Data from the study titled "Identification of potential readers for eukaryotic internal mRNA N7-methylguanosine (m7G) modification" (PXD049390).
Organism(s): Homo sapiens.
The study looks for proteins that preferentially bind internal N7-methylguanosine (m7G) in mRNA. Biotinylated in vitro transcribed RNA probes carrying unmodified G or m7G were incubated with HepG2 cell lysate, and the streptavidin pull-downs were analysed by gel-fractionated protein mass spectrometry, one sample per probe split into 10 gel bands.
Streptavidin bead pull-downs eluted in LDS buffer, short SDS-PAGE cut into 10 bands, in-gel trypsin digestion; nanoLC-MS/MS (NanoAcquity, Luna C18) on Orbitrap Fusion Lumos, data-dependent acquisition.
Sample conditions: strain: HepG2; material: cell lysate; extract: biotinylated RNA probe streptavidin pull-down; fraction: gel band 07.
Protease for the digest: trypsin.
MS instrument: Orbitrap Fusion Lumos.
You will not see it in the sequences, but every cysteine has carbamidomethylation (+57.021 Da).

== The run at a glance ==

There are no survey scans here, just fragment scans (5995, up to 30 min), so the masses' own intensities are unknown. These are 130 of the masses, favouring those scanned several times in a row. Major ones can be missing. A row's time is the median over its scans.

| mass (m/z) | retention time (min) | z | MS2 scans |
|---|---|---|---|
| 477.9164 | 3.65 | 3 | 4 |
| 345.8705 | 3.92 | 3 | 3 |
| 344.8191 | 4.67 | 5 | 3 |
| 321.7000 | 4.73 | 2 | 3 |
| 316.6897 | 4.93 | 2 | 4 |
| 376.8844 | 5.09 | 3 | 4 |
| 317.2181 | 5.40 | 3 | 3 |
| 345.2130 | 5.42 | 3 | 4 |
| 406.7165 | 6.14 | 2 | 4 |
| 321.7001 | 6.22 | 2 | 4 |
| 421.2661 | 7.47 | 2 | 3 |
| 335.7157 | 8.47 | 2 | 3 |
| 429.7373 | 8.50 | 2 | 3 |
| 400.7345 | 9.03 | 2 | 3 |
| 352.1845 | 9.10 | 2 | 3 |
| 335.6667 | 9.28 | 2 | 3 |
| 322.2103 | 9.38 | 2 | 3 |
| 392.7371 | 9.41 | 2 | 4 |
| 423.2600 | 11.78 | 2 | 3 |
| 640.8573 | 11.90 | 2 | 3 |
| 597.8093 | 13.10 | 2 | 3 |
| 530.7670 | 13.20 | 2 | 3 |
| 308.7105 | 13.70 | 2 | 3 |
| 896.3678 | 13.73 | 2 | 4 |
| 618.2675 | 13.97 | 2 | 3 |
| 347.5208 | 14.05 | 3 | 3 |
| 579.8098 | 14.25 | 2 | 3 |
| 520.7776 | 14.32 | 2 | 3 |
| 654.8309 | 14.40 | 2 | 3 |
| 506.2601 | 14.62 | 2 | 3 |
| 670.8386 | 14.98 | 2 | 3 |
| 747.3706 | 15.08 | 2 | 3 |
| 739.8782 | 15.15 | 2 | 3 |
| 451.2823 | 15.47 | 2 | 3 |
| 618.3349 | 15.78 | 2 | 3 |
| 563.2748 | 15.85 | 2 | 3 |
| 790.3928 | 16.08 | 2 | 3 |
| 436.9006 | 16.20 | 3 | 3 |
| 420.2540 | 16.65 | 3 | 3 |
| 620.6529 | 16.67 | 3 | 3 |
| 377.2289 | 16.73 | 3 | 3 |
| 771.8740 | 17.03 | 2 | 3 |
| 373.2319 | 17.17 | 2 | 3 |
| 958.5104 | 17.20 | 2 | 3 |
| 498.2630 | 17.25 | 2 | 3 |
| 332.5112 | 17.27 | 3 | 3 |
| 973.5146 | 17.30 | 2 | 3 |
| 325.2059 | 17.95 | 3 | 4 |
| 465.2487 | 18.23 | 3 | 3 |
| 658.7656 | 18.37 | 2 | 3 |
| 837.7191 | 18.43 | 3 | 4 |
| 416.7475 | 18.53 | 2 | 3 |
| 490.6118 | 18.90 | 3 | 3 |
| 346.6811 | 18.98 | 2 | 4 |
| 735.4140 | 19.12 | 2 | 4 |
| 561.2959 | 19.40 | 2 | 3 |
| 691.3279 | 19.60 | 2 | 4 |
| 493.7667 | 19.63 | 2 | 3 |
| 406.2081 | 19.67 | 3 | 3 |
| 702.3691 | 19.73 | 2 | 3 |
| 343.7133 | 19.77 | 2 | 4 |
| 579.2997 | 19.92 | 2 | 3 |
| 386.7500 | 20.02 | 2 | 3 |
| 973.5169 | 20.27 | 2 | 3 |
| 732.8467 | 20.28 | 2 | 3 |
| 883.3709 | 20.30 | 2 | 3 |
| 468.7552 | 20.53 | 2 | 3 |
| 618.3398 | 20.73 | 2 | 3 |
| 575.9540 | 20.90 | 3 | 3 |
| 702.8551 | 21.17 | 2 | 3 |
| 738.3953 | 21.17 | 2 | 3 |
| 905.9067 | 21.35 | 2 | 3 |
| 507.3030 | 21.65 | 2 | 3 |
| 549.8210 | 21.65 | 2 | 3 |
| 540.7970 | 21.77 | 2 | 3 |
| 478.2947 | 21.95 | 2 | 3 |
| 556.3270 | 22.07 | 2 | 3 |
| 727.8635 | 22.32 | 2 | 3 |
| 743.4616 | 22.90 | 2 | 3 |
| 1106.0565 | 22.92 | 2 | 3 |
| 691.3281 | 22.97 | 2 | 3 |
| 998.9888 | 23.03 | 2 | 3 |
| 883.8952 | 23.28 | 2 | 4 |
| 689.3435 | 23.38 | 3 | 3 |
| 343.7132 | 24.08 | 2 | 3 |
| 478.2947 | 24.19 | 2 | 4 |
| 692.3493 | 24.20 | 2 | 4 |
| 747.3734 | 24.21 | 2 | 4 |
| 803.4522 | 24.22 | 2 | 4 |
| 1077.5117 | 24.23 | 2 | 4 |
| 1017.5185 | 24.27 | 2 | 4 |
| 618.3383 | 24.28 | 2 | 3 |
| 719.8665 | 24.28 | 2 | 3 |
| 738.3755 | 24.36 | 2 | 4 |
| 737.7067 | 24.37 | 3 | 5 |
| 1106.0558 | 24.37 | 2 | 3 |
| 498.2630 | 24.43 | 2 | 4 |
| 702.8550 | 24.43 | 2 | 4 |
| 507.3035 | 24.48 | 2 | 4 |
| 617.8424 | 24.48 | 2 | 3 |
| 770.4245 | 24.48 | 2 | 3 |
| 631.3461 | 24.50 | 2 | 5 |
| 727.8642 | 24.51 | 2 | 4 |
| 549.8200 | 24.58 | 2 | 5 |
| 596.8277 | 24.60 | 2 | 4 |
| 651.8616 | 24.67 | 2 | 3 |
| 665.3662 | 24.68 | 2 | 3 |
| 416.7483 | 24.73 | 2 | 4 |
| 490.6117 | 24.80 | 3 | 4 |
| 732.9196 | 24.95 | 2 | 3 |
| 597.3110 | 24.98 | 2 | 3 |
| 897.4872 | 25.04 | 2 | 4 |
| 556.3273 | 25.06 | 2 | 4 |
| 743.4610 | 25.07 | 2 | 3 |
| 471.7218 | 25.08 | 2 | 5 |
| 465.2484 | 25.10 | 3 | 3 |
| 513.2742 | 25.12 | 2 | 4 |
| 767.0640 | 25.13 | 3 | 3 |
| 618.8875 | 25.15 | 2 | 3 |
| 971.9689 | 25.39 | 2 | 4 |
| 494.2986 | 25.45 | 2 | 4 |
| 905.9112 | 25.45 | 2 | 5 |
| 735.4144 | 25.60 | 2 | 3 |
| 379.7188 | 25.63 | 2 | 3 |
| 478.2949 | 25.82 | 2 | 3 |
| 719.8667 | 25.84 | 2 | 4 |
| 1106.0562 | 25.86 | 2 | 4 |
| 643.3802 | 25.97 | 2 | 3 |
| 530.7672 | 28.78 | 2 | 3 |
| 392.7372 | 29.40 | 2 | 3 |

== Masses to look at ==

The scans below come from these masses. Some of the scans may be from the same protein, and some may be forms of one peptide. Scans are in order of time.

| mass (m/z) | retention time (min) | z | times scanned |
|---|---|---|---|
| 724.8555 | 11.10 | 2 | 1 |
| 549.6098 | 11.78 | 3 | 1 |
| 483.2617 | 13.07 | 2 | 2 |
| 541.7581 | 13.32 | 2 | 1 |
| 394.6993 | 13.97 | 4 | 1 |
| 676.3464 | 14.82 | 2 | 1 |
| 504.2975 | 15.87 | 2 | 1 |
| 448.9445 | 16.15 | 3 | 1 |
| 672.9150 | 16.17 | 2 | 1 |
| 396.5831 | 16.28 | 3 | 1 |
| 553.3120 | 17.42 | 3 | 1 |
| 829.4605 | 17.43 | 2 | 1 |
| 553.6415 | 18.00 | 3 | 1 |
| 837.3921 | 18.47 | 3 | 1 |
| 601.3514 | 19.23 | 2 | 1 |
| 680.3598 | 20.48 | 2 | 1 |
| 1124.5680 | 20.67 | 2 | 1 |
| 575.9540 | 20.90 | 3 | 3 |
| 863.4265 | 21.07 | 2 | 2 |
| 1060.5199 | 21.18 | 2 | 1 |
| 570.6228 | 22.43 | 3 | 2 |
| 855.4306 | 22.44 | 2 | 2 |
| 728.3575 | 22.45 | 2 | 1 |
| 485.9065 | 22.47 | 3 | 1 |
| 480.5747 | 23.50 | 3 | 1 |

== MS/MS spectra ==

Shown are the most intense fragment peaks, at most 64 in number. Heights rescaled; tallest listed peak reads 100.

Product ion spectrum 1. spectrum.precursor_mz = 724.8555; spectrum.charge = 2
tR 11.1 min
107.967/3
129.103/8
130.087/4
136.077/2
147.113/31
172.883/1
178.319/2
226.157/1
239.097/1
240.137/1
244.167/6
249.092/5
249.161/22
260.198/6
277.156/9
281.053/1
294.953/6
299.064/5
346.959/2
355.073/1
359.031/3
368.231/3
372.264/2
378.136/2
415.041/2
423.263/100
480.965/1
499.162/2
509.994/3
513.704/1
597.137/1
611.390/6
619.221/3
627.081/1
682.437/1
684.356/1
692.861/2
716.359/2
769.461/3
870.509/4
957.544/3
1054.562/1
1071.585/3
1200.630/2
Best hit: M(+15.99)TENSTSAPAAKPK, probability 0.99
Protein: Histone H1.0 (H1-0, P07305)
Labelled peaks: y1-H2O at 129.103; y1-NH3 at 130.087; y1 at 147.113; y2-H2O at 226.157; internal-APA at 240.137; y2 at 244.167; b2 at 249.092; internal-PAAK at 368.231; y3 at 372.264; b3 at 378.136; y6 at 611.390; prec-CH4SO++ at 692.861; y8 at 769.461; y9 at 870.509; y10 at 957.544; y11-NH3 at 1054.562; y11 at 1071.585; y12 at 1200.630

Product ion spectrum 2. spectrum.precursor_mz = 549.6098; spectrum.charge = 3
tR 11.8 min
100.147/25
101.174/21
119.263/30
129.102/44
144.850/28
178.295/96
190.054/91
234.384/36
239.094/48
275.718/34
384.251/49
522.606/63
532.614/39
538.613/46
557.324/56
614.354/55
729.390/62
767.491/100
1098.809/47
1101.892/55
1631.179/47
Best hit: (+42.01)-M(+15.99)TENSTSAPAAKPKR, probability 0.90
Protein: Histone H1.0 (H1-0, P07305)
Labelled peaks: b1 at 190.054; y7++ at 384.251; y11++ at 557.324; y14++ at 729.390; y7 at 767.491

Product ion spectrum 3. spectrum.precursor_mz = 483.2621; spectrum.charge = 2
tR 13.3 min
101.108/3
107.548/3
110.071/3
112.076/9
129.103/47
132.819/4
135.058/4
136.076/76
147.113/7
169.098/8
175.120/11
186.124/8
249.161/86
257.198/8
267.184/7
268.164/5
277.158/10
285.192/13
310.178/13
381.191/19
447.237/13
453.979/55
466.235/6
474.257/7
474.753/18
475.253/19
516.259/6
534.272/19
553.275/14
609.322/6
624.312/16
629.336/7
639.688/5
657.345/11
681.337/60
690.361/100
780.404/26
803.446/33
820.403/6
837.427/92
Best hit: KGVGASGSFR, probability 0.99
Protein: Histone H1.0 (H1-0, P07305)
Labelled peaks: a1 at 101.108; b2-NH3 at 169.098; y1 at 175.120; b2 at 186.124; a3 at 257.198; b3-H2O at 267.184; b3-NH3 at 268.164; b3 at 285.192; prec-H2O++ at 474.257; prec-NH3++ at 474.753; prec-NH3++ isotope at 475.253; y5 at 553.275; y6 at 624.312; y7 at 681.337; y8 at 780.404; y9-NH3 at 820.403; y9 at 837.427

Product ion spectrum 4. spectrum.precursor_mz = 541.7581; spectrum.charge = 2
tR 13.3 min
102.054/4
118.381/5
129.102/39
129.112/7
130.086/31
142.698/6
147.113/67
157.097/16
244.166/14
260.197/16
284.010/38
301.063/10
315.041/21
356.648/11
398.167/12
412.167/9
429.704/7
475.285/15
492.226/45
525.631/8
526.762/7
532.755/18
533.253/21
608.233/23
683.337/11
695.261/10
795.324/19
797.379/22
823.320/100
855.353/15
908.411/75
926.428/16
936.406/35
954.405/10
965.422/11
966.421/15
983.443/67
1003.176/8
Best hit: VGENADSQIK with a sodium ion in place of a proton (+21.982 Da) (unlocalised), probability 0.90
Protein: Histone H1.0 (H1-0, P07305)
Labelled peaks: immonium E at 102.054; a2 at 129.102; y1-NH3 at 130.086; y1 at 147.113; b2 at 157.097; y2 at 260.197; y4 at 475.285; y9++ at 492.226; prec-H2O++ at 532.755; prec-H2O++ isotope at 533.253; b6 at 608.233; y6 at 683.337; b7 at 695.261; a8 at 795.324; y7 at 797.379; b8 at 823.320; y8-H2O at 908.411; y8 at 926.428; b9 at 936.406; y9-NH3 at 966.421; y9 at 983.443

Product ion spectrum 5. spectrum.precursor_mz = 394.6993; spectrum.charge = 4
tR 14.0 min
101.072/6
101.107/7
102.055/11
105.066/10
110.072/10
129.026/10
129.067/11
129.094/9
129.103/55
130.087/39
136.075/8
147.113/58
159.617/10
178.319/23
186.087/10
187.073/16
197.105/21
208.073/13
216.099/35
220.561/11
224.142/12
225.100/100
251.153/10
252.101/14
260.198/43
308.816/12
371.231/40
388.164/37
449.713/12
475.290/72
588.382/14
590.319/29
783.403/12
Compared with scan 4, this peptide measures about 493.27 Da heavier. Recurring here: that scan's y1, y2 and y4.
Best hit: SHYKVGENADSQIK, probability 0.90
Protein: Histone H1.0 (H1-0, P07305)
Labelled peaks: immonium Q at 101.072; immonium K at 101.107; immonium E at 102.055; immonium H at 110.072; y1-H2O at 129.103; y1-NH3 at 130.087; immonium Y at 136.075; y1 at 147.113; internal-NA at 186.087; internal-GE at 187.073; a2 at 197.105; internal-SQ at 216.099; b2 at 225.100; y2 at 260.198; y3-NH3 at 371.231; b3 at 388.164; b8-NH3++ at 449.713; y4 at 475.290; y5 at 590.319

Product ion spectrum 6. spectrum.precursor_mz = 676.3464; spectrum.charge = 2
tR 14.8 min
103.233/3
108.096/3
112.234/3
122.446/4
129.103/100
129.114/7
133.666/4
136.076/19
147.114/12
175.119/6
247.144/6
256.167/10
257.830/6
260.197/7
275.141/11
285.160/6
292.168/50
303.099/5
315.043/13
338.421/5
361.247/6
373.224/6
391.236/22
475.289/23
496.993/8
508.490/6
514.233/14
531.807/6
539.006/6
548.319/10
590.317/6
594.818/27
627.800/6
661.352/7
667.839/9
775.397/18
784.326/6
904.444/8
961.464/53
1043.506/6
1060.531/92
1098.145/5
Compared with scan 5, this peptide measures about 224.09 Da lighter. The peaks in common include scan 5's y1, y2, y4 and y5.
Best hit: YKVGENADSQIK, probability 0.99
Protein: Histone H1.0 (H1-0, P07305)
Labelled peaks: y1-H2O at 129.103; immonium Y at 136.076; y1 at 147.114; y2 at 260.197; b2-NH3 at 275.141; b2 at 292.168; b3-H2O at 373.224; b3 at 391.236; y4 at 475.289; y5 at 590.317; y11++ at 594.818; y6 at 661.352; prec-NH3++ at 667.839; y7 at 775.397; y8 at 904.444; y9 at 961.464; y10-NH3 at 1043.506; y10 at 1060.531

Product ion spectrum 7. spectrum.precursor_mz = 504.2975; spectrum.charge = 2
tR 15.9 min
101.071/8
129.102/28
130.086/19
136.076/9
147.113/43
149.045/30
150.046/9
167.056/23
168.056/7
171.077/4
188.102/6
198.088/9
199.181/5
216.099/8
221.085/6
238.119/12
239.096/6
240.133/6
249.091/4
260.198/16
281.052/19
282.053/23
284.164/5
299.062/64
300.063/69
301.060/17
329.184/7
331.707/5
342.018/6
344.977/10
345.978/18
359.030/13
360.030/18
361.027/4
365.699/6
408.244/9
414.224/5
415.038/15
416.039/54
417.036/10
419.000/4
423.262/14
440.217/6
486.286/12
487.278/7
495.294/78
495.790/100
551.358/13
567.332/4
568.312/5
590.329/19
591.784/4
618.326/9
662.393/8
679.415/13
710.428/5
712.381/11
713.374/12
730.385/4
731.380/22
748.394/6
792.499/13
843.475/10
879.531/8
Best hit: QSIQKYIK, probability 0.99
Protein: Histone H1.0 (H1-0, P07305)
Labelled peaks: a1 at 101.071; y1-H2O at 129.102; y1-NH3 at 130.086; immonium Y at 136.076; y1 at 147.113; a2 at 188.102; b2-H2O at 198.088; b2 at 216.099; y2 at 260.198; b5-H2O++ at 284.164; b3 at 329.184; b6-H2O++ at 365.699; y3 at 423.262; b4-NH3 at 440.217; prec-H2O++ at 495.294; prec-NH3++ at 495.790; y4 at 551.358; b5-H2O at 567.332; b5-NH3 at 568.312; y5-NH3 at 662.393; y5 at 679.415; b6-H2O at 730.385; b6-NH3 at 731.380; b6 at 748.394; y6 at 792.499; b7-H2O at 843.475; y7 at 879.531

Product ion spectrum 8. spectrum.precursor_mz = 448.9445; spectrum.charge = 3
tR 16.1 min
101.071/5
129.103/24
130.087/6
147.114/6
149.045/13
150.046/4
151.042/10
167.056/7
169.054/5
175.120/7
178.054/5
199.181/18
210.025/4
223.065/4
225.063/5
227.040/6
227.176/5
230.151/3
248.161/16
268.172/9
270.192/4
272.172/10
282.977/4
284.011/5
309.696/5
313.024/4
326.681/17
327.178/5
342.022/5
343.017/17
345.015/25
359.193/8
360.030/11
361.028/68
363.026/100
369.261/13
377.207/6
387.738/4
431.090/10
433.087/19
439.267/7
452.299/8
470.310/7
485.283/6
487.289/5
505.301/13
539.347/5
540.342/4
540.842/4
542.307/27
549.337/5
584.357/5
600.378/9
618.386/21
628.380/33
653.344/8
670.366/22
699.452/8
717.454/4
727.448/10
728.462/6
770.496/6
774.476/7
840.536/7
Best hit: RLVTTGVLKQ(+0.98)TK, probability 0.99
Protein: Histone H1.0 (H1-0, P07305)
Labelled peaks: y1-H2O at 129.103; y1-NH3 at 130.087; y1 at 147.114; y2-H2O at 230.151; y2 at 248.161; b2 at 270.192; y5++ at 309.696; y3-H2O at 359.193; b3 at 369.261; y3 at 377.207; y7++ at 387.738; b4-H2O at 452.299; b4 at 470.310; y4-H2O at 487.289; y4 at 505.301; b10++ at 549.337; y5-H2O at 600.378; y5 at 618.386; b6 at 628.380; a7 at 699.452; y6 at 717.454; b7 at 727.448; y7 at 774.476; b8 at 840.536

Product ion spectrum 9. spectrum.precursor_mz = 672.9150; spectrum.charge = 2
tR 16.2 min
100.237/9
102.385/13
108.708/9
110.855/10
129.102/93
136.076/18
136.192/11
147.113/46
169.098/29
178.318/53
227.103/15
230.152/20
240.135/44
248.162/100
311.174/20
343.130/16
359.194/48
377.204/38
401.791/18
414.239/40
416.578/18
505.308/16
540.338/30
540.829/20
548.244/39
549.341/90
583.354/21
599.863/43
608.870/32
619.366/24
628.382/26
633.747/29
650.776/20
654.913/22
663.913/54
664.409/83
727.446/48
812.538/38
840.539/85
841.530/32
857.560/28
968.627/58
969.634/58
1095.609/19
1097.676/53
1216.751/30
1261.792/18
Same neutral mass as scan 8, at another charge and at about the same time. The peaks in common include that scan's b6, b7, b8, b10++, y1, y2, y3 and y4.
Best hit: RLVTTGVLKQ(+0.98)TK, probability 0.99
Protein: Histone H1.0 (H1-0, P07305)
Labelled peaks: y1-H2O at 129.102; y1 at 147.113; y2-H2O at 230.152; y2 at 248.162; y3-H2O at 359.194; y3 at 377.204; y4 at 505.308; b10-H2O++ at 540.338; b10-NH3++ at 540.829; b10++ at 549.341; b11++ at 599.863; b6 at 628.382; prec-H2O++ at 663.913; prec-NH3++ at 664.409; b7 at 727.446; a8 at 812.538; b8 at 840.539; b9 at 968.627; b9 isotope at 969.634; b10 at 1097.676

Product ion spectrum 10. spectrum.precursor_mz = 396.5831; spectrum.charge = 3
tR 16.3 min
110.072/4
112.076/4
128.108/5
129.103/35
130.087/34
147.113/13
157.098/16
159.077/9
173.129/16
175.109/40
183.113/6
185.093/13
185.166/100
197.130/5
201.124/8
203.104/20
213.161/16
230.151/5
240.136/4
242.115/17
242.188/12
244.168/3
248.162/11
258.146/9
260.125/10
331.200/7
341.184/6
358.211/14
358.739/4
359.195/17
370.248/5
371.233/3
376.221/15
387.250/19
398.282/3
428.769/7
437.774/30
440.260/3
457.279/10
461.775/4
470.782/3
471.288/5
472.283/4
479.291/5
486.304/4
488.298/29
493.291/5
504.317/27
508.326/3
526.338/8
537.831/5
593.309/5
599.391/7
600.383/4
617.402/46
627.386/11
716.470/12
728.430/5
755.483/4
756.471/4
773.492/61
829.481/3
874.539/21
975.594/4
Compared with scan 8, this peptide measures about 157.08 Da lighter. Shared peaks include scan 8's y1 and y2. Shifted by that mass: scan 8's y7 to 617.402 (y5 here).
Best hit: LVTTGVLKQTK, probability 0.99
Protein: Histone H1.0 (H1-0, P07305)
Labelled peaks: y1-H2O at 129.103; y1-NH3 at 130.087; y1 at 147.113; internal-GV at 157.098; internal-TG at 159.077; internal-VT-CO at 173.129; internal-TT-CO at 175.109; internal-VT-H2O at 183.113; internal-TT-H2O at 185.093; a2 at 185.166; internal-VT at 201.124; internal-TT at 203.104; b2 at 213.161; y2-H2O at 230.151; internal-TGV-H2O at 240.136; internal-TTG-H2O at 242.115; internal-LK at 242.188; y2 at 248.162; internal-TGV at 258.146; internal-TTG at 260.125; y3-H2O at 358.211; y6++ at 358.739; y3-NH3 at 359.195; internal-LKQ at 370.248; internal-TGVL at 371.233; y3 at 376.221; y7++ at 387.250; y8-H2O++ at 428.769; y8++ at 437.774; b5 at 472.283; y9-H2O++ at 479.291; y4-H2O at 486.304; y9++ at 488.298; y4 at 504.317; y10++ at 537.831; y5-H2O at 599.391; y5 at 617.402; y6 at 716.470; y7-H2O at 755.483; y7-NH3 at 756.471; y7 at 773.492; y8 at 874.539; y9 at 975.594

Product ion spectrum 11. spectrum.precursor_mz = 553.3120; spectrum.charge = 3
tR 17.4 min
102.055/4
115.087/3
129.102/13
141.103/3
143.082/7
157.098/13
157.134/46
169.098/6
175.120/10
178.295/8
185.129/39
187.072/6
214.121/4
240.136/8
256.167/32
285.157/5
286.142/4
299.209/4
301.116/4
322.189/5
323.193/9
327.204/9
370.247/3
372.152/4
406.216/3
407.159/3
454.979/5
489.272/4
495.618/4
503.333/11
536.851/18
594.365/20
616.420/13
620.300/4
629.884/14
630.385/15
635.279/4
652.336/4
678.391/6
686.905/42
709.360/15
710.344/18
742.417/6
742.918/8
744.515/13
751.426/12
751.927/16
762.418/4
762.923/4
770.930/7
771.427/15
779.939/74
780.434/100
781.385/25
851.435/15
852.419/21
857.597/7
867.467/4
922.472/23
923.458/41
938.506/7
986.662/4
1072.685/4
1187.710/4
Best hit: VGENADSQIKLSIKR, probability 0.99
Protein: Histone H1.0 (H1-0, P07305)
Labelled peaks: immonium E at 102.055; a2 at 129.102; b2 at 157.098; y1 at 175.120; b3 at 286.142; internal-GEN at 301.116; internal-QIK at 370.247; internal-GENA at 372.152; y4 at 503.333; y9++ at 536.851; y10++ at 594.365; y5 at 616.420; y11++ at 629.884; y11++ isotope at 630.385; y12-NH3++ at 678.391; y12++ at 686.905; b14++ at 742.417; y13-NH3++ at 742.918; y6 at 744.515; y13++ at 751.426; y13++ isotope at 751.927; y14-H2O++ at 770.930; y14-NH3++ at 771.427; y14++ at 779.939; y14++ isotope at 780.434; y7 at 857.597; y9 at 1072.685; y10 at 1187.710
Likely also present: ALAAAGYDVEK, charge 2, m/z 554.29; its peaks: b2 at 185.129; b3 at 256.167; b4 at 327.204; y6 at 710.344; y8 at 852.419; y9 at 923.458

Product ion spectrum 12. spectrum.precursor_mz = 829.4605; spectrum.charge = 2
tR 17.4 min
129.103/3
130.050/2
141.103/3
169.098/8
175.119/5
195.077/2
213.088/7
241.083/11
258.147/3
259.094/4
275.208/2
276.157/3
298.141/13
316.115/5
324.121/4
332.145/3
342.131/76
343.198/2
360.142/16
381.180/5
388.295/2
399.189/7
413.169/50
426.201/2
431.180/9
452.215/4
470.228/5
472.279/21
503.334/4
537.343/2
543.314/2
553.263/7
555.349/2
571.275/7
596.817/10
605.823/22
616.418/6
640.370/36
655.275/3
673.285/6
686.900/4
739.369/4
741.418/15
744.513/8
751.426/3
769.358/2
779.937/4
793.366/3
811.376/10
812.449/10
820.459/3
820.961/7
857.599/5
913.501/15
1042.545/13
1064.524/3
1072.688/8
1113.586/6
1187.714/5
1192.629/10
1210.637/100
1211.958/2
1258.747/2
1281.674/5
Same neutral mass as scan 11, at another charge and at about the same time. Recurring here: that scan's y5, y6, y7, y9, y10, y12++, y13++ and y14++.
Best hit: VGENADSQIKLSIKR, probability 0.90
Protein: Histone H1.0 (H1-0, P07305)
Labelled peaks: a2 at 129.103; y1 at 175.119; a3 at 258.147; y4 at 503.334; y5 at 616.418; b7-H2O at 655.275; b7 at 673.285; y12++ at 686.900; y6 at 744.513; y13++ at 751.426; y14++ at 779.937; prec-H2O++ at 820.459; prec-NH3++ at 820.961; y7 at 857.599; y9 at 1072.688; y10 at 1187.714; y11 at 1258.747

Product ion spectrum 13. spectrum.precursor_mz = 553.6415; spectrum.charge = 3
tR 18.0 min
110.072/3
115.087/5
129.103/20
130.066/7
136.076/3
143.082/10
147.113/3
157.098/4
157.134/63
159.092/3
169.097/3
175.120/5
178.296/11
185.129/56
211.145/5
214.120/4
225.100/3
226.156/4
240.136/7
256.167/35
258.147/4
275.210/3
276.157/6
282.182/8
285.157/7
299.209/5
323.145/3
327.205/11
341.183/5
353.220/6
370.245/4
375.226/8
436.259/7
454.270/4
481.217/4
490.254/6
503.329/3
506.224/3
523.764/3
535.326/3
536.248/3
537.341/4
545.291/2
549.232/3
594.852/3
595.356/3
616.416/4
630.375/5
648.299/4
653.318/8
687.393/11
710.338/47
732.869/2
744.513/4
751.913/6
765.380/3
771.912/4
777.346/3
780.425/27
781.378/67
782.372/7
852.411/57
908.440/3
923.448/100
Relative to scan 11, this peptide measures about 0.99 Da heavier. The peaks in common include scan 11's b2, y1, y4, y5 and y6. Moved by the same mass, divided by the ion's charge: scan 11's y9++ to 537.341, y10++ to 594.852, y11++ to 630.375, y12++ to 687.393, y13++ to 751.913.
Best hit: VGENADSQ(+0.98)IKLSIKR, probability 0.85 / something else, probability 0.15
Protein: Histone H1.0 (H1-0, P07305)
Labelled peaks: a2 at 129.103; b2 at 157.098; y1 at 175.120; a3 at 258.147; y4 at 503.329; y9++ at 537.341; y10++ at 594.852; y10++ isotope at 595.356; y5 at 616.416; y11++ at 630.375; y12++ at 687.393; y6 at 744.513; y13++ at 751.913; y14-NH3++ at 771.912; y14++ at 780.425

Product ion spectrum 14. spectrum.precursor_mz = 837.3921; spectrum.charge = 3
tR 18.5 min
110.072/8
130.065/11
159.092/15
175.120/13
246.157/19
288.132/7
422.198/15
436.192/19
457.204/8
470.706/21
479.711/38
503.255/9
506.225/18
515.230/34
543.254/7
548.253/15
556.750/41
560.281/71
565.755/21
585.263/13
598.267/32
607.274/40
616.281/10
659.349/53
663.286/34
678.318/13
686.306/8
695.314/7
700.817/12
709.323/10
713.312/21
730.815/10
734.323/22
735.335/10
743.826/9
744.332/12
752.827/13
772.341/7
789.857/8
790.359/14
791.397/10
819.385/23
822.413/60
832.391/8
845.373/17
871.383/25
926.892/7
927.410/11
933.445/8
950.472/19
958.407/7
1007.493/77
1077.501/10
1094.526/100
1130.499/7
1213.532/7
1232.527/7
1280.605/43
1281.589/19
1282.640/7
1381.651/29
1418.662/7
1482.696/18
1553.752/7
Best hit: NNYRNAHSATTWSGQYVGGAEAR, probability 0.99
Protein: Streptavidin (P22629, Streptomyces avidinii), a common contaminant
Labelled peaks: immonium H at 110.072; immonium W at 159.092; y1 at 175.120; y2 at 246.157; b8-NH3++ at 470.706; y5 at 503.255; b9-NH3++ at 506.225; y6-NH3 at 543.254; b10-NH3++ at 556.750; y6 at 560.281; b11-NH3++ at 607.274; y7 at 659.349; b13-NH3++ at 743.826; b13-NH3++ isotope at 744.332; b14-NH3++ at 772.341; y8 at 822.413; y9-NH3 at 933.445; y9 at 950.472; y10 at 1007.493; y11-NH3 at 1077.501; y11 at 1094.526; b11-NH3 at 1213.532; y12 at 1280.605; y13 at 1381.651; y14 at 1482.696

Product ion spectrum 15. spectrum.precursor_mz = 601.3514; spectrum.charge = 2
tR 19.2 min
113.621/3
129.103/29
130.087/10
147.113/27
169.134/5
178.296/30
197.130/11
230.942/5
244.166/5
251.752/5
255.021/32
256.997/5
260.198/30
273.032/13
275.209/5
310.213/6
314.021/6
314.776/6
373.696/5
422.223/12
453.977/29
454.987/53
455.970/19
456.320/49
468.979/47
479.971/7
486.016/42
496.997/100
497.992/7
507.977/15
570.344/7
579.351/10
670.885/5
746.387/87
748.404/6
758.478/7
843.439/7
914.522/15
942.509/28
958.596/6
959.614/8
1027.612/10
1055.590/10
Best hit: TIRYPDPVIK, probability 0.70 / something else, probability 0.30
Protein: Small ribosomal subunit protein eS4, Y isoform 1 (RPS4Y1, P22090), if the peptide is right
Labelled peaks: y1-H2O at 129.103; y1-NH3 at 130.087; y1 at 147.113; b2-H2O at 197.130; y2 at 260.198; internal-PVI at 310.213; b6++ at 373.696; b7++ at 422.223; y4 at 456.320; b6 at 746.387; b7 at 843.439; b8 at 942.509; b9 at 1055.590

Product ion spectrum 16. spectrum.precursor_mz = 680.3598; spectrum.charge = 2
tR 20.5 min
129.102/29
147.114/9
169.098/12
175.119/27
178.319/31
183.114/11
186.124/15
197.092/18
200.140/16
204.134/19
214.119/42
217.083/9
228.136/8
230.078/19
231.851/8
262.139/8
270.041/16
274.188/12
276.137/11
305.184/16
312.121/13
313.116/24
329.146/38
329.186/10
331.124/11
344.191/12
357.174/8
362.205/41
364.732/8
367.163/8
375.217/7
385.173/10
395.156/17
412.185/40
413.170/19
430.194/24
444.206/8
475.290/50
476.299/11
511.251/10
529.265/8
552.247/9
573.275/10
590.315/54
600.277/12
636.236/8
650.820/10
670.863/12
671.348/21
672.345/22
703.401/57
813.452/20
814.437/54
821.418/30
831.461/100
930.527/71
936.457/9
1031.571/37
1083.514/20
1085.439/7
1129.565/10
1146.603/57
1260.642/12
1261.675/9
Best hit: VNDTVQIDLGTGK, probability 0.99
Protein: Small ribosomal subunit protein eS4, Y isoform 1 (RPS4Y1, P22090) (or a close relative)
Labelled peaks: y1-H2O at 129.102; y1 at 147.114; a2 at 186.124; b2-NH3 at 197.092; internal-VQ-CO at 200.140; y2 at 204.134; b2 at 214.119; internal-DT at 217.083; internal-VQ at 228.136; internal-ND at 230.078; y3 at 305.184; b3-NH3 at 312.121; internal-NDT-H2O at 313.116; b3 at 329.146; internal-NDT at 331.124; y4-H2O at 344.191; y4 at 362.205; b4-H2O at 412.185; b4-NH3 at 413.170; b4 at 430.194; y5 at 475.290; b5-H2O at 511.251; b5 at 529.265; y6 at 590.315; prec-H2O++ at 671.348; y7 at 703.401; y8-H2O at 813.452; y8-NH3 at 814.437; y8 at 831.461; y9 at 930.527; y10 at 1031.571; y11-NH3 at 1129.565; y11 at 1146.603; y12 at 1260.642

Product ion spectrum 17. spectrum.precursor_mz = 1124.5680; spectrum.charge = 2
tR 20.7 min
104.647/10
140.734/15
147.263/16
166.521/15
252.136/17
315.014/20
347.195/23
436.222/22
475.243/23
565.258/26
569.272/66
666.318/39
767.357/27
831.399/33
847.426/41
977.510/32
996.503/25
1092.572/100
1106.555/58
Best hit: KSTDHPKYSDM(+15.99)IVAAIQAEK, probability 0.60 / something else, probability 0.40
Protein: Histone H1.0 (H1-0, P07305), if the peptide is right
Labelled peaks: y3 at 347.195; y4 at 475.243; b5 at 569.272; b6 at 666.318; prec-CH4SO++ at 1092.572

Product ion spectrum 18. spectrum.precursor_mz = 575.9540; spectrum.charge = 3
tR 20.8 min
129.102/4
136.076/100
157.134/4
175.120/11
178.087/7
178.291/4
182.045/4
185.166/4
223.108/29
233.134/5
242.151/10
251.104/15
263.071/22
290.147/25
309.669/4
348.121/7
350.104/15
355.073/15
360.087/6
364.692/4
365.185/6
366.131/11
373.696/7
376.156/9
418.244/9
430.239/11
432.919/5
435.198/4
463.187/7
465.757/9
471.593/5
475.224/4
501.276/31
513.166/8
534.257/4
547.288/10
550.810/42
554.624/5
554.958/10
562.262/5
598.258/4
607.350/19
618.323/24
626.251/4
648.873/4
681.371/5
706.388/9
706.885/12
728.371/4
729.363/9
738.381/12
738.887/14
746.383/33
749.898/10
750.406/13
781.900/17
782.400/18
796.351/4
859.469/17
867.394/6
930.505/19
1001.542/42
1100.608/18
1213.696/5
Best hit: YSDM(+15.99)IVAAIQAEKN(+0.98)R, probability 0.99
Protein: Histone H1.0 (H1-0, P07305)
Labelled peaks: immonium Y at 136.076; y1 at 175.120; a2 at 223.108; internal-IQ at 242.151; b2 at 251.104; internal-DM(+15.99) at 263.071; y2 at 290.147; y5++ at 309.669; b3-H2O at 348.121; internal-SDM(+15.99) at 350.104; y6-H2O++ at 364.692; y6-NH3++ at 365.185; b3 at 366.131; y6++ at 373.696; internal-DM(+15.99)I at 376.156; y3 at 418.244; y7++ at 430.239; internal-SDM(+15.99)I at 463.187; y8++ at 465.757; internal-DM(+15.99)IV at 475.224; y9++ at 501.276; b4 at 513.166; y4 at 547.288; y10++ at 550.810; prec-CH4SO+++ at 554.624; prec-CH4SO+++ isotope at 554.958; a5 at 598.258; y11++ at 607.350; y5 at 618.323; b5 at 626.251; y13-CH4SO++ at 706.388; y13-CH4SO++ isotope at 706.885; y6-H2O at 728.371; y6-NH3 at 729.363; y13++ at 738.381; y13++ isotope at 738.887; y6 at 746.383; y14-CH4SO++ at 749.898; y14-CH4SO++ isotope at 750.406; y14++ at 781.900; y14++ isotope at 782.400; b7 at 796.351; y7 at 859.469; b8 at 867.394; y8 at 930.505; y9 at 1001.542; y10 at 1100.608; y11 at 1213.696

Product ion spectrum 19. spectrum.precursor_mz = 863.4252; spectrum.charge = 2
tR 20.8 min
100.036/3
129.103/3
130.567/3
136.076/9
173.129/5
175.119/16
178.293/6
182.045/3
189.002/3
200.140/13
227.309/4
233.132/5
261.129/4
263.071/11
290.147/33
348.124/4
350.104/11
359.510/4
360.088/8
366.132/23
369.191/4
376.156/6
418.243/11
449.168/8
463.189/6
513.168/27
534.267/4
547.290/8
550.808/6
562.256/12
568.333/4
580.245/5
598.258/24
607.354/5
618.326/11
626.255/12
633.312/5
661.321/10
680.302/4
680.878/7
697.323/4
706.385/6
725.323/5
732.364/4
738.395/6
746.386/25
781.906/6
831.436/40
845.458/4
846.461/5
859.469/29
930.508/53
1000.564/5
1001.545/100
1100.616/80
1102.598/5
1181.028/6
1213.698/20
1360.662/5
Same neutral mass as scan 18, in a different charge state and at about the same time. Recurring here: that scan's y7, y8, y9, y10, y10++, y11, y11++ and y14++.
Best hit: YSDM(+15.99)IVAAIQAEKN(+0.98)R, probability 0.99
Protein: Histone H1.0 (H1-0, P07305)
Labelled peaks: immonium Y at 136.076; y1 at 175.119; internal-M(+15.99)I-CO at 233.132; internal-M(+15.99)I at 261.129; internal-DM(+15.99) at 263.071; y2 at 290.147; b3-H2O at 348.124; internal-SDM(+15.99) at 350.104; b3 at 366.132; internal-DM(+15.99)I at 376.156; y3 at 418.243; b4-CH4SO at 449.168; internal-SDM(+15.99)I at 463.189; b4 at 513.168; y4 at 547.290; y10++ at 550.808; b5-CH4SO at 562.256; a5 at 598.258; y11++ at 607.354; y5 at 618.326; b5 at 626.255; b6-CH4SO at 661.321; y12++ at 680.878; b6 at 725.323; b7-CH4SO at 732.364; y6 at 746.386; y14++ at 781.906; prec-CH4SO++ at 831.436; y7 at 859.469; y8 at 930.508; y9 at 1001.545; y10 at 1100.616; y11 at 1213.698

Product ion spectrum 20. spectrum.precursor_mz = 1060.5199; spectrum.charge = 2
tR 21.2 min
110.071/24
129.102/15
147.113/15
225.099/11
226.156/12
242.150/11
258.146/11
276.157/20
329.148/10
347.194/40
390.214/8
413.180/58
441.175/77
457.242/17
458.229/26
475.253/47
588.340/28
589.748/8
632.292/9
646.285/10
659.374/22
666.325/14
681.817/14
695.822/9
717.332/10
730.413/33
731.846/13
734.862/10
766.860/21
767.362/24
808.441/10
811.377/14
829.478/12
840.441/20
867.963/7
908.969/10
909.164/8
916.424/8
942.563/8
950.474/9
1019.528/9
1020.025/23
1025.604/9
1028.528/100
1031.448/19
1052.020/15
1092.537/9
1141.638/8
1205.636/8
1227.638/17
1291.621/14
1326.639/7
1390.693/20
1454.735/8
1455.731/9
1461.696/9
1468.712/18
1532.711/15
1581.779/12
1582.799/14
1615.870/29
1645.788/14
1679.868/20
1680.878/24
Best hit: STDHPKYSDM(+15.99)IVAAIQAEK, probability 0.99
Protein: Histone H1.0 (H1-0, P07305)
Labelled peaks: immonium H at 110.071; y1-H2O at 129.102; y1 at 147.113; internal-PK at 226.156; internal-IQ at 242.150; y2-H2O at 258.146; y2 at 276.157; internal-QAE at 329.148; y3 at 347.194; a4 at 413.180; b4 at 441.175; y4-H2O at 457.242; y4-NH3 at 458.229; y4 at 475.253; y5 at 588.340; b10++ at 589.748; b11++ at 646.285; y6 at 659.374; b6 at 666.325; b12++ at 695.822; y7 at 730.413; b14++ at 766.860; b14++ isotope at 767.362; y15-CH4SO++ at 808.441; b7-H2O at 811.377; y8 at 829.478; y15++ at 840.441; y16++ at 908.969; b8 at 916.424; y9 at 942.563; y10-CH4SO at 1025.604; prec-CH4SO++ at 1028.528; b9 at 1031.448; prec-NH3++ at 1052.020; b12-CH4SO at 1326.639; y13 at 1454.735; y13 isotope at 1455.731; b13 at 1461.696; b14-CH4SO at 1468.712; b14 at 1532.711; y14 at 1582.799; y15-CH4SO at 1615.870; b15 at 1645.788; y15 at 1679.868; y15 isotope at 1680.878

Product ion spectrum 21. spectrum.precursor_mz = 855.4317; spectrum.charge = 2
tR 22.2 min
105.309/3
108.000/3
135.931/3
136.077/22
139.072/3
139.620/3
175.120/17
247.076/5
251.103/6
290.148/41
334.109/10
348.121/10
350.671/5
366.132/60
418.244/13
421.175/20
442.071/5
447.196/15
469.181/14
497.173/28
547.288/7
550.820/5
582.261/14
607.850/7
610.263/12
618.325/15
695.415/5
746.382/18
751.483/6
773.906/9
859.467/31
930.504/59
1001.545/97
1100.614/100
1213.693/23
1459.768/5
Relative to scan 19, the neutral mass is about 15.99 Da lighter. The peaks in common include that scan's y4, y5, y6, y7, y8, y9, y10 and y11. Shifted by that mass, divided by the ion's charge: scan 19's b4 to 497.173, b5 to 610.263, y14++ to 773.906.
Best hit: YSDMIVAAIQAEKN(+0.98)R, probability 0.98
Protein: Histone H1.0 (H1-0, P07305)
Labelled peaks: immonium Y at 136.077; y1 at 175.120; internal-DM at 247.076; b2 at 251.103; y2 at 290.148; internal-SDM at 334.109; b3-H2O at 348.121; b3 at 366.132; y3 at 418.244; internal-SDMI at 447.196; a4 at 469.181; b4 at 497.173; y4 at 547.288; a5 at 582.261; b5 at 610.263; y5 at 618.325; y6 at 746.382; y14++ at 773.906; y7 at 859.467; y8 at 930.504; y9 at 1001.545; y10 at 1100.614; y11 at 1213.693; y13 at 1459.768

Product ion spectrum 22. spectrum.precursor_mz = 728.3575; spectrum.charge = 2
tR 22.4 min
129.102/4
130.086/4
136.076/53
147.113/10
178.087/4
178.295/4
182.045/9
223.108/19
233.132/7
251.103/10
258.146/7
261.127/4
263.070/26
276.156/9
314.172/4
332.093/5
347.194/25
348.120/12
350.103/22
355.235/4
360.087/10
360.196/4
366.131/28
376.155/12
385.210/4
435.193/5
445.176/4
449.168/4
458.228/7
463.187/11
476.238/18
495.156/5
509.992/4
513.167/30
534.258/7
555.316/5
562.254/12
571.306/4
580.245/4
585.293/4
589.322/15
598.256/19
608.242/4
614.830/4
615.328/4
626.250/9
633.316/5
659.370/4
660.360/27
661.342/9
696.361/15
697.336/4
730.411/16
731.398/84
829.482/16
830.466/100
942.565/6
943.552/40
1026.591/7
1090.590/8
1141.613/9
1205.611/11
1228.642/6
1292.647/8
Compared with scan 19, this peptide measures about 270.14 Da lighter. The peaks in common include scan 19's b3, b4 and b5. Shifted by that mass: that scan's y7 to 589.322 (y5 here), y8 to 660.360 (y6 here), y9 to 731.398 (y7 here), y10 to 830.466 (y8 here), y11 to 943.552 (y9 here).
Best hit: YSDM(+15.99)IVAAIQ(+0.98)AEK, probability 0.99
Protein: Histone H1.0 (H1-0, P07305)
Labelled peaks: y1-H2O at 129.102; y1-NH3 at 130.086; immonium Y at 136.076; y1 at 147.113; a2 at 223.108; internal-M(+15.99)I-CO at 233.132; b2 at 251.103; y2-H2O at 258.146; internal-M(+15.99)I at 261.127; internal-DM(+15.99) at 263.070; y2 at 276.156; internal-AIQ(+0.98) at 314.172; internal-SDM(+15.99)-H2O at 332.093; y3 at 347.194; b3-H2O at 348.120; internal-SDM(+15.99) at 350.103; internal-IVAA at 355.235; internal-M(+15.99)IV at 360.196; b3 at 366.131; internal-DM(+15.99)I at 376.155; internal-AAIQ(+0.98) at 385.210; b4-CH4SO at 449.168; y4-H2O at 458.228; internal-SDM(+15.99)I at 463.187; y4 at 476.238; b4-H2O at 495.156; b4 at 513.167; b5-CH4SO at 562.254; y5-H2O at 571.306; y5 at 589.322; a5 at 598.256; b5-H2O at 608.242; b5 at 626.250; y6 at 660.360; prec-CH4SO++ at 696.361; y7 at 731.398; y8 at 830.466; y9 at 943.552; y10-CH4SO at 1026.591; y10 at 1090.590; y11-CH4SO at 1141.613; y11 at 1205.611; y12-CH4SO at 1228.642; y12 at 1292.647

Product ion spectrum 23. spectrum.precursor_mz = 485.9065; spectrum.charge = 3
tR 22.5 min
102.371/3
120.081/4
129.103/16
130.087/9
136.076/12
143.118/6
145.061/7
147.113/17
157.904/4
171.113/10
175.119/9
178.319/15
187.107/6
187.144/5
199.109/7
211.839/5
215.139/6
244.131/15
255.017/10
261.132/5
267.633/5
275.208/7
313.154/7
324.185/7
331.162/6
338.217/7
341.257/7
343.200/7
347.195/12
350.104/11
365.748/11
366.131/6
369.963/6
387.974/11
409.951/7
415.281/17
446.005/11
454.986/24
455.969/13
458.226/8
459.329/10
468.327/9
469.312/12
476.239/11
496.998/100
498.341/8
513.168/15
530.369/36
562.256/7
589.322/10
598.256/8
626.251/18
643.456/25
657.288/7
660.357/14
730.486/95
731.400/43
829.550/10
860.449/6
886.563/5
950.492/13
The same neutral mass as scan 22, in a different charge state and at about the same time. Shared peaks include that scan's b4, b5, y1, y3, y4, y5, y6 and y7.
Best hit: YSDM(+15.99)IVAAIQ(+0.98)AEK, probability 0.99
Protein: Histone H1.0 (H1-0, P07305)
Labelled peaks: y1-H2O at 129.103; y1-NH3 at 130.087; immonium Y at 136.076; y1 at 147.113; y3 at 347.195; internal-SDM(+15.99) at 350.104; b3 at 366.131; y4-H2O at 458.226; y4 at 476.239; b4 at 513.168; b5-CH4SO at 562.256; y5 at 589.322; a5 at 598.256; b5 at 626.251; y6 at 660.357; y7 at 731.400

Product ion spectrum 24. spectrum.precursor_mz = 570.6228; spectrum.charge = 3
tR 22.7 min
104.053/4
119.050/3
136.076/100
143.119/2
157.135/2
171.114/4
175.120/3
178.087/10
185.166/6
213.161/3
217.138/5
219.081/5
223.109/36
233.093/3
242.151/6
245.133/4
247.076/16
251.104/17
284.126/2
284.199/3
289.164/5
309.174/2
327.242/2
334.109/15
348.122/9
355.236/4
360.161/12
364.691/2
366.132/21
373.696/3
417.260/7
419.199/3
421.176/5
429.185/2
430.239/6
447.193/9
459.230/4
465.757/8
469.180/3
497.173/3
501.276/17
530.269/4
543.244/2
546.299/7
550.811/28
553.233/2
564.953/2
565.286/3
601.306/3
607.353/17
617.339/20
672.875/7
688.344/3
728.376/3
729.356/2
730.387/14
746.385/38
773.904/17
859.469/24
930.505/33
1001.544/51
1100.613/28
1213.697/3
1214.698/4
The same neutral mass as scan 21, at another charge. A modification may sit on another residue here, which would move the fragments between the two sites. The peaks in common include scan 21's y1, y6, y7, y8, y9, y10, y11 and y14++.
Best hit: YSDMIVAAIQ(+0.98)AEKNR, probability 0.99
Protein: Histone H1.0 (H1-0, P07305)
Labelled peaks: immonium M at 104.053; immonium Y at 136.076; internal-VA-CO at 143.119; internal-VA at 171.114; y1 at 175.120; internal-IV-CO at 185.166; internal-IV at 213.161; internal-MI-CO at 217.138; internal-DM-CO at 219.081; a2 at 223.109; b2-H2O at 233.093; internal-VAA at 242.151; internal-MI at 245.133; internal-DM at 247.076; b2 at 251.104; internal-IVA at 284.199; y2 at 289.164; y5++ at 309.174; internal-SDM at 334.109; b3-H2O at 348.122; internal-IVAA at 355.236; internal-DMI at 360.161; y6-H2O++ at 364.691; b3 at 366.132; y6++ at 373.696; y3 at 417.260; y7++ at 430.239; internal-SDMI at 447.193; internal-DMIV at 459.230; y8++ at 465.757; a4 at 469.180; b4 at 497.173; y9++ at 501.276; y4 at 546.299; y10++ at 550.811; prec-NH3+++ at 564.953; prec-NH3+++ isotope at 565.286; y11++ at 607.353; y5 at 617.339; y12++ at 672.875; y6-H2O at 728.376; y6-NH3 at 729.356; y13++ at 730.387; y6 at 746.385; y14++ at 773.904; y7 at 859.469; y8 at 930.505; y9 at 1001.544; y10 at 1100.613; y11 at 1213.697; y11 isotope at 1214.698

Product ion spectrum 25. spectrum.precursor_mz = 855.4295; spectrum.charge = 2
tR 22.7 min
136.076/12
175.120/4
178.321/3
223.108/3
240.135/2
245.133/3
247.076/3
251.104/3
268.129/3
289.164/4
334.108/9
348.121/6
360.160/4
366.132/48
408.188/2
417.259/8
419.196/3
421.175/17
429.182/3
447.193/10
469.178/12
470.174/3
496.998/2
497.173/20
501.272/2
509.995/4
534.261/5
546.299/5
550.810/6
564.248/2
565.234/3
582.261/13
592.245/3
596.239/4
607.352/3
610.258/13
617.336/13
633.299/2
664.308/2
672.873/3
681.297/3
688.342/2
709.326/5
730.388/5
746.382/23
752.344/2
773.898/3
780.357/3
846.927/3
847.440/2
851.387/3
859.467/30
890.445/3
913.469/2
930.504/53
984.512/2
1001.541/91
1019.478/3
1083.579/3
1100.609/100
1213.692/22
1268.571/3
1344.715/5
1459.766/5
The same neutral mass as scan 24, at another charge and at about the same time. Recurring here: that scan's y9++, y10, y10++, y11, y11++, y12++, y13++ and y14++.
Best hit: YSDMIVAAIQ(+0.98)AEKNR, probability 0.99
Protein: Histone H1.0 (H1-0, P07305)
Labelled peaks: immonium Y at 136.076; y1 at 175.120; a2 at 223.108; internal-MI at 245.133; internal-DM at 247.076; b2 at 251.104; y2 at 289.164; internal-SDM at 334.108; b3-H2O at 348.121; internal-DMI at 360.160; b3 at 366.132; y3 at 417.259; internal-SDMI at 447.193; a4 at 469.178; b4 at 497.173; y9++ at 501.272; y4 at 546.299; y10++ at 550.810; a5 at 582.261; b5-H2O at 592.245; y11++ at 607.352; b5 at 610.258; y5 at 617.336; y12++ at 672.873; b6 at 709.326; y13++ at 730.388; y6 at 746.382; y14++ at 773.898; b7 at 780.357; prec-NH3++ at 846.927; y7 at 859.467; y8-NH3 at 913.469; y8 at 930.504; y9-NH3 at 984.512; y9 at 1001.541; y10-NH3 at 1083.579; y10 at 1100.609; y11 at 1213.692; y13 at 1459.766

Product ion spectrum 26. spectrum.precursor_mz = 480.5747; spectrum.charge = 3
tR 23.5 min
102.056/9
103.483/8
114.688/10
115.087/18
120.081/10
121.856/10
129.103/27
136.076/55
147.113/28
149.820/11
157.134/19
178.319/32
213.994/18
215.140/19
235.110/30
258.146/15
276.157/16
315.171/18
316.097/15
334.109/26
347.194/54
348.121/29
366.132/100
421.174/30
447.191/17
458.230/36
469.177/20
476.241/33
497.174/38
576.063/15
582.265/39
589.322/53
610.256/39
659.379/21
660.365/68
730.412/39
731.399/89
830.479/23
Against scan 23, the neutral mass is about 16.00 Da lighter. Shared peaks include scan 23's b3, y1, y3, y4, y5, y6 and y7. Shifted by that mass: scan 23's b4 to 497.174, b5 to 610.256.
Best hit: YSDMIVAAIQ(+0.98)AEK, probability 0.99
Protein: Histone H1.0 (H1-0, P07305)
Labelled peaks: immonium E at 102.056; y1-H2O at 129.103; immonium Y at 136.076; y1 at 147.113; y2-H2O at 258.146; y2 at 276.157; internal-SDM-H2O at 316.097; internal-SDM at 334.109; y3 at 347.194; b3-H2O at 348.121; b3 at 366.132; internal-SDMI at 447.191; y4-H2O at 458.230; a4 at 469.177; y4 at 476.241; b4 at 497.174; a5 at 582.265; y5 at 589.322; b5 at 610.256; y6 at 660.365; y7 at 731.399

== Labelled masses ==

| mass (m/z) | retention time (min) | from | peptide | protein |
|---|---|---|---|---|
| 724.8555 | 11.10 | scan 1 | M(+15.99)TENSTSAPAAKPK | H1-0 |
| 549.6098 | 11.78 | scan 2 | (+42.01)-M(+15.99)TENSTSAPAAKPKR | H1-0 |
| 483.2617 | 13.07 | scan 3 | KGVGASGSFR | H1-0 |
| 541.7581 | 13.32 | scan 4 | VGENADSQIK plus a sodium ion in place of a proton (+21.982 Da), site not determined | H1-0 |
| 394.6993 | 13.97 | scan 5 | SHYKVGENADSQIK | H1-0 |
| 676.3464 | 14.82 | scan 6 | YKVGENADSQIK | H1-0 |
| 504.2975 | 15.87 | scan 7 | QSIQKYIK | H1-0 |
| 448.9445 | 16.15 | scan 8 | RLVTTGVLKQ(+0.98)TK | H1-0 |
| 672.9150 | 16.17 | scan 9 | RLVTTGVLKQ(+0.98)TK | H1-0 |
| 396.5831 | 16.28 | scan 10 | LVTTGVLKQTK | H1-0 |
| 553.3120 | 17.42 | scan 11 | VGENADSQIKLSIKR | H1-0 |
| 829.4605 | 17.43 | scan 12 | VGENADSQIKLSIKR | H1-0 |
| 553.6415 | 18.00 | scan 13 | VGENADSQ(+0.98)IKLSIKR | H1-0 |
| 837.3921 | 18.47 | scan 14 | NNYRNAHSATTWSGQYVGGAEAR | Streptavidin (P22629) of Streptomyces avidinii, a contaminant |
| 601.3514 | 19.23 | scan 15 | TIRYPDPVIK (uncertain) | RPS4Y1, if the peptide is right |
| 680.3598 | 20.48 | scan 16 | VNDTVQIDLGTGK | RPS4Y1 (or a close relative) |
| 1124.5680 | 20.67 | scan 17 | KSTDHPKYSDM(+15.99)IVAAIQAEK (uncertain) | H1-0, if the peptide is right |
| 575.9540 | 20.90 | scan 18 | YSDM(+15.99)IVAAIQAEKN(+0.98)R | H1-0 |
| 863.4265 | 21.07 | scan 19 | YSDM(+15.99)IVAAIQAEKN(+0.98)R | H1-0 |
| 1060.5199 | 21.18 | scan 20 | STDHPKYSDM(+15.99)IVAAIQAEK | H1-0 |
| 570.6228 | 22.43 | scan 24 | YSDMIVAAIQ(+0.98)AEKNR | H1-0 |
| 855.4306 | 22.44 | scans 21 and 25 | YSDMIVAAIQ(+0.98)AEKNR | H1-0 |
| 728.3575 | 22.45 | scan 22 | YSDM(+15.99)IVAAIQ(+0.98)AEK | H1-0 |
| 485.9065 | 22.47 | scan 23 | YSDM(+15.99)IVAAIQ(+0.98)AEK | H1-0 |
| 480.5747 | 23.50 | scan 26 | YSDMIVAAIQ(+0.98)AEK | H1-0 |

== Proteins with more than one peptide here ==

- Scans 1, 2, 3, 4, 5, 6, 7, 8, 9, 10, 11, 12, 13, 18, 19, 20, 21, 22, 23, 24, 25 and 26: 13 peptides of Histone H1.0 (H1-0, P07305). These scans cover residues 1-15, 22-42 and 48-94 of its 194 residues. Scan 17 may belong here too.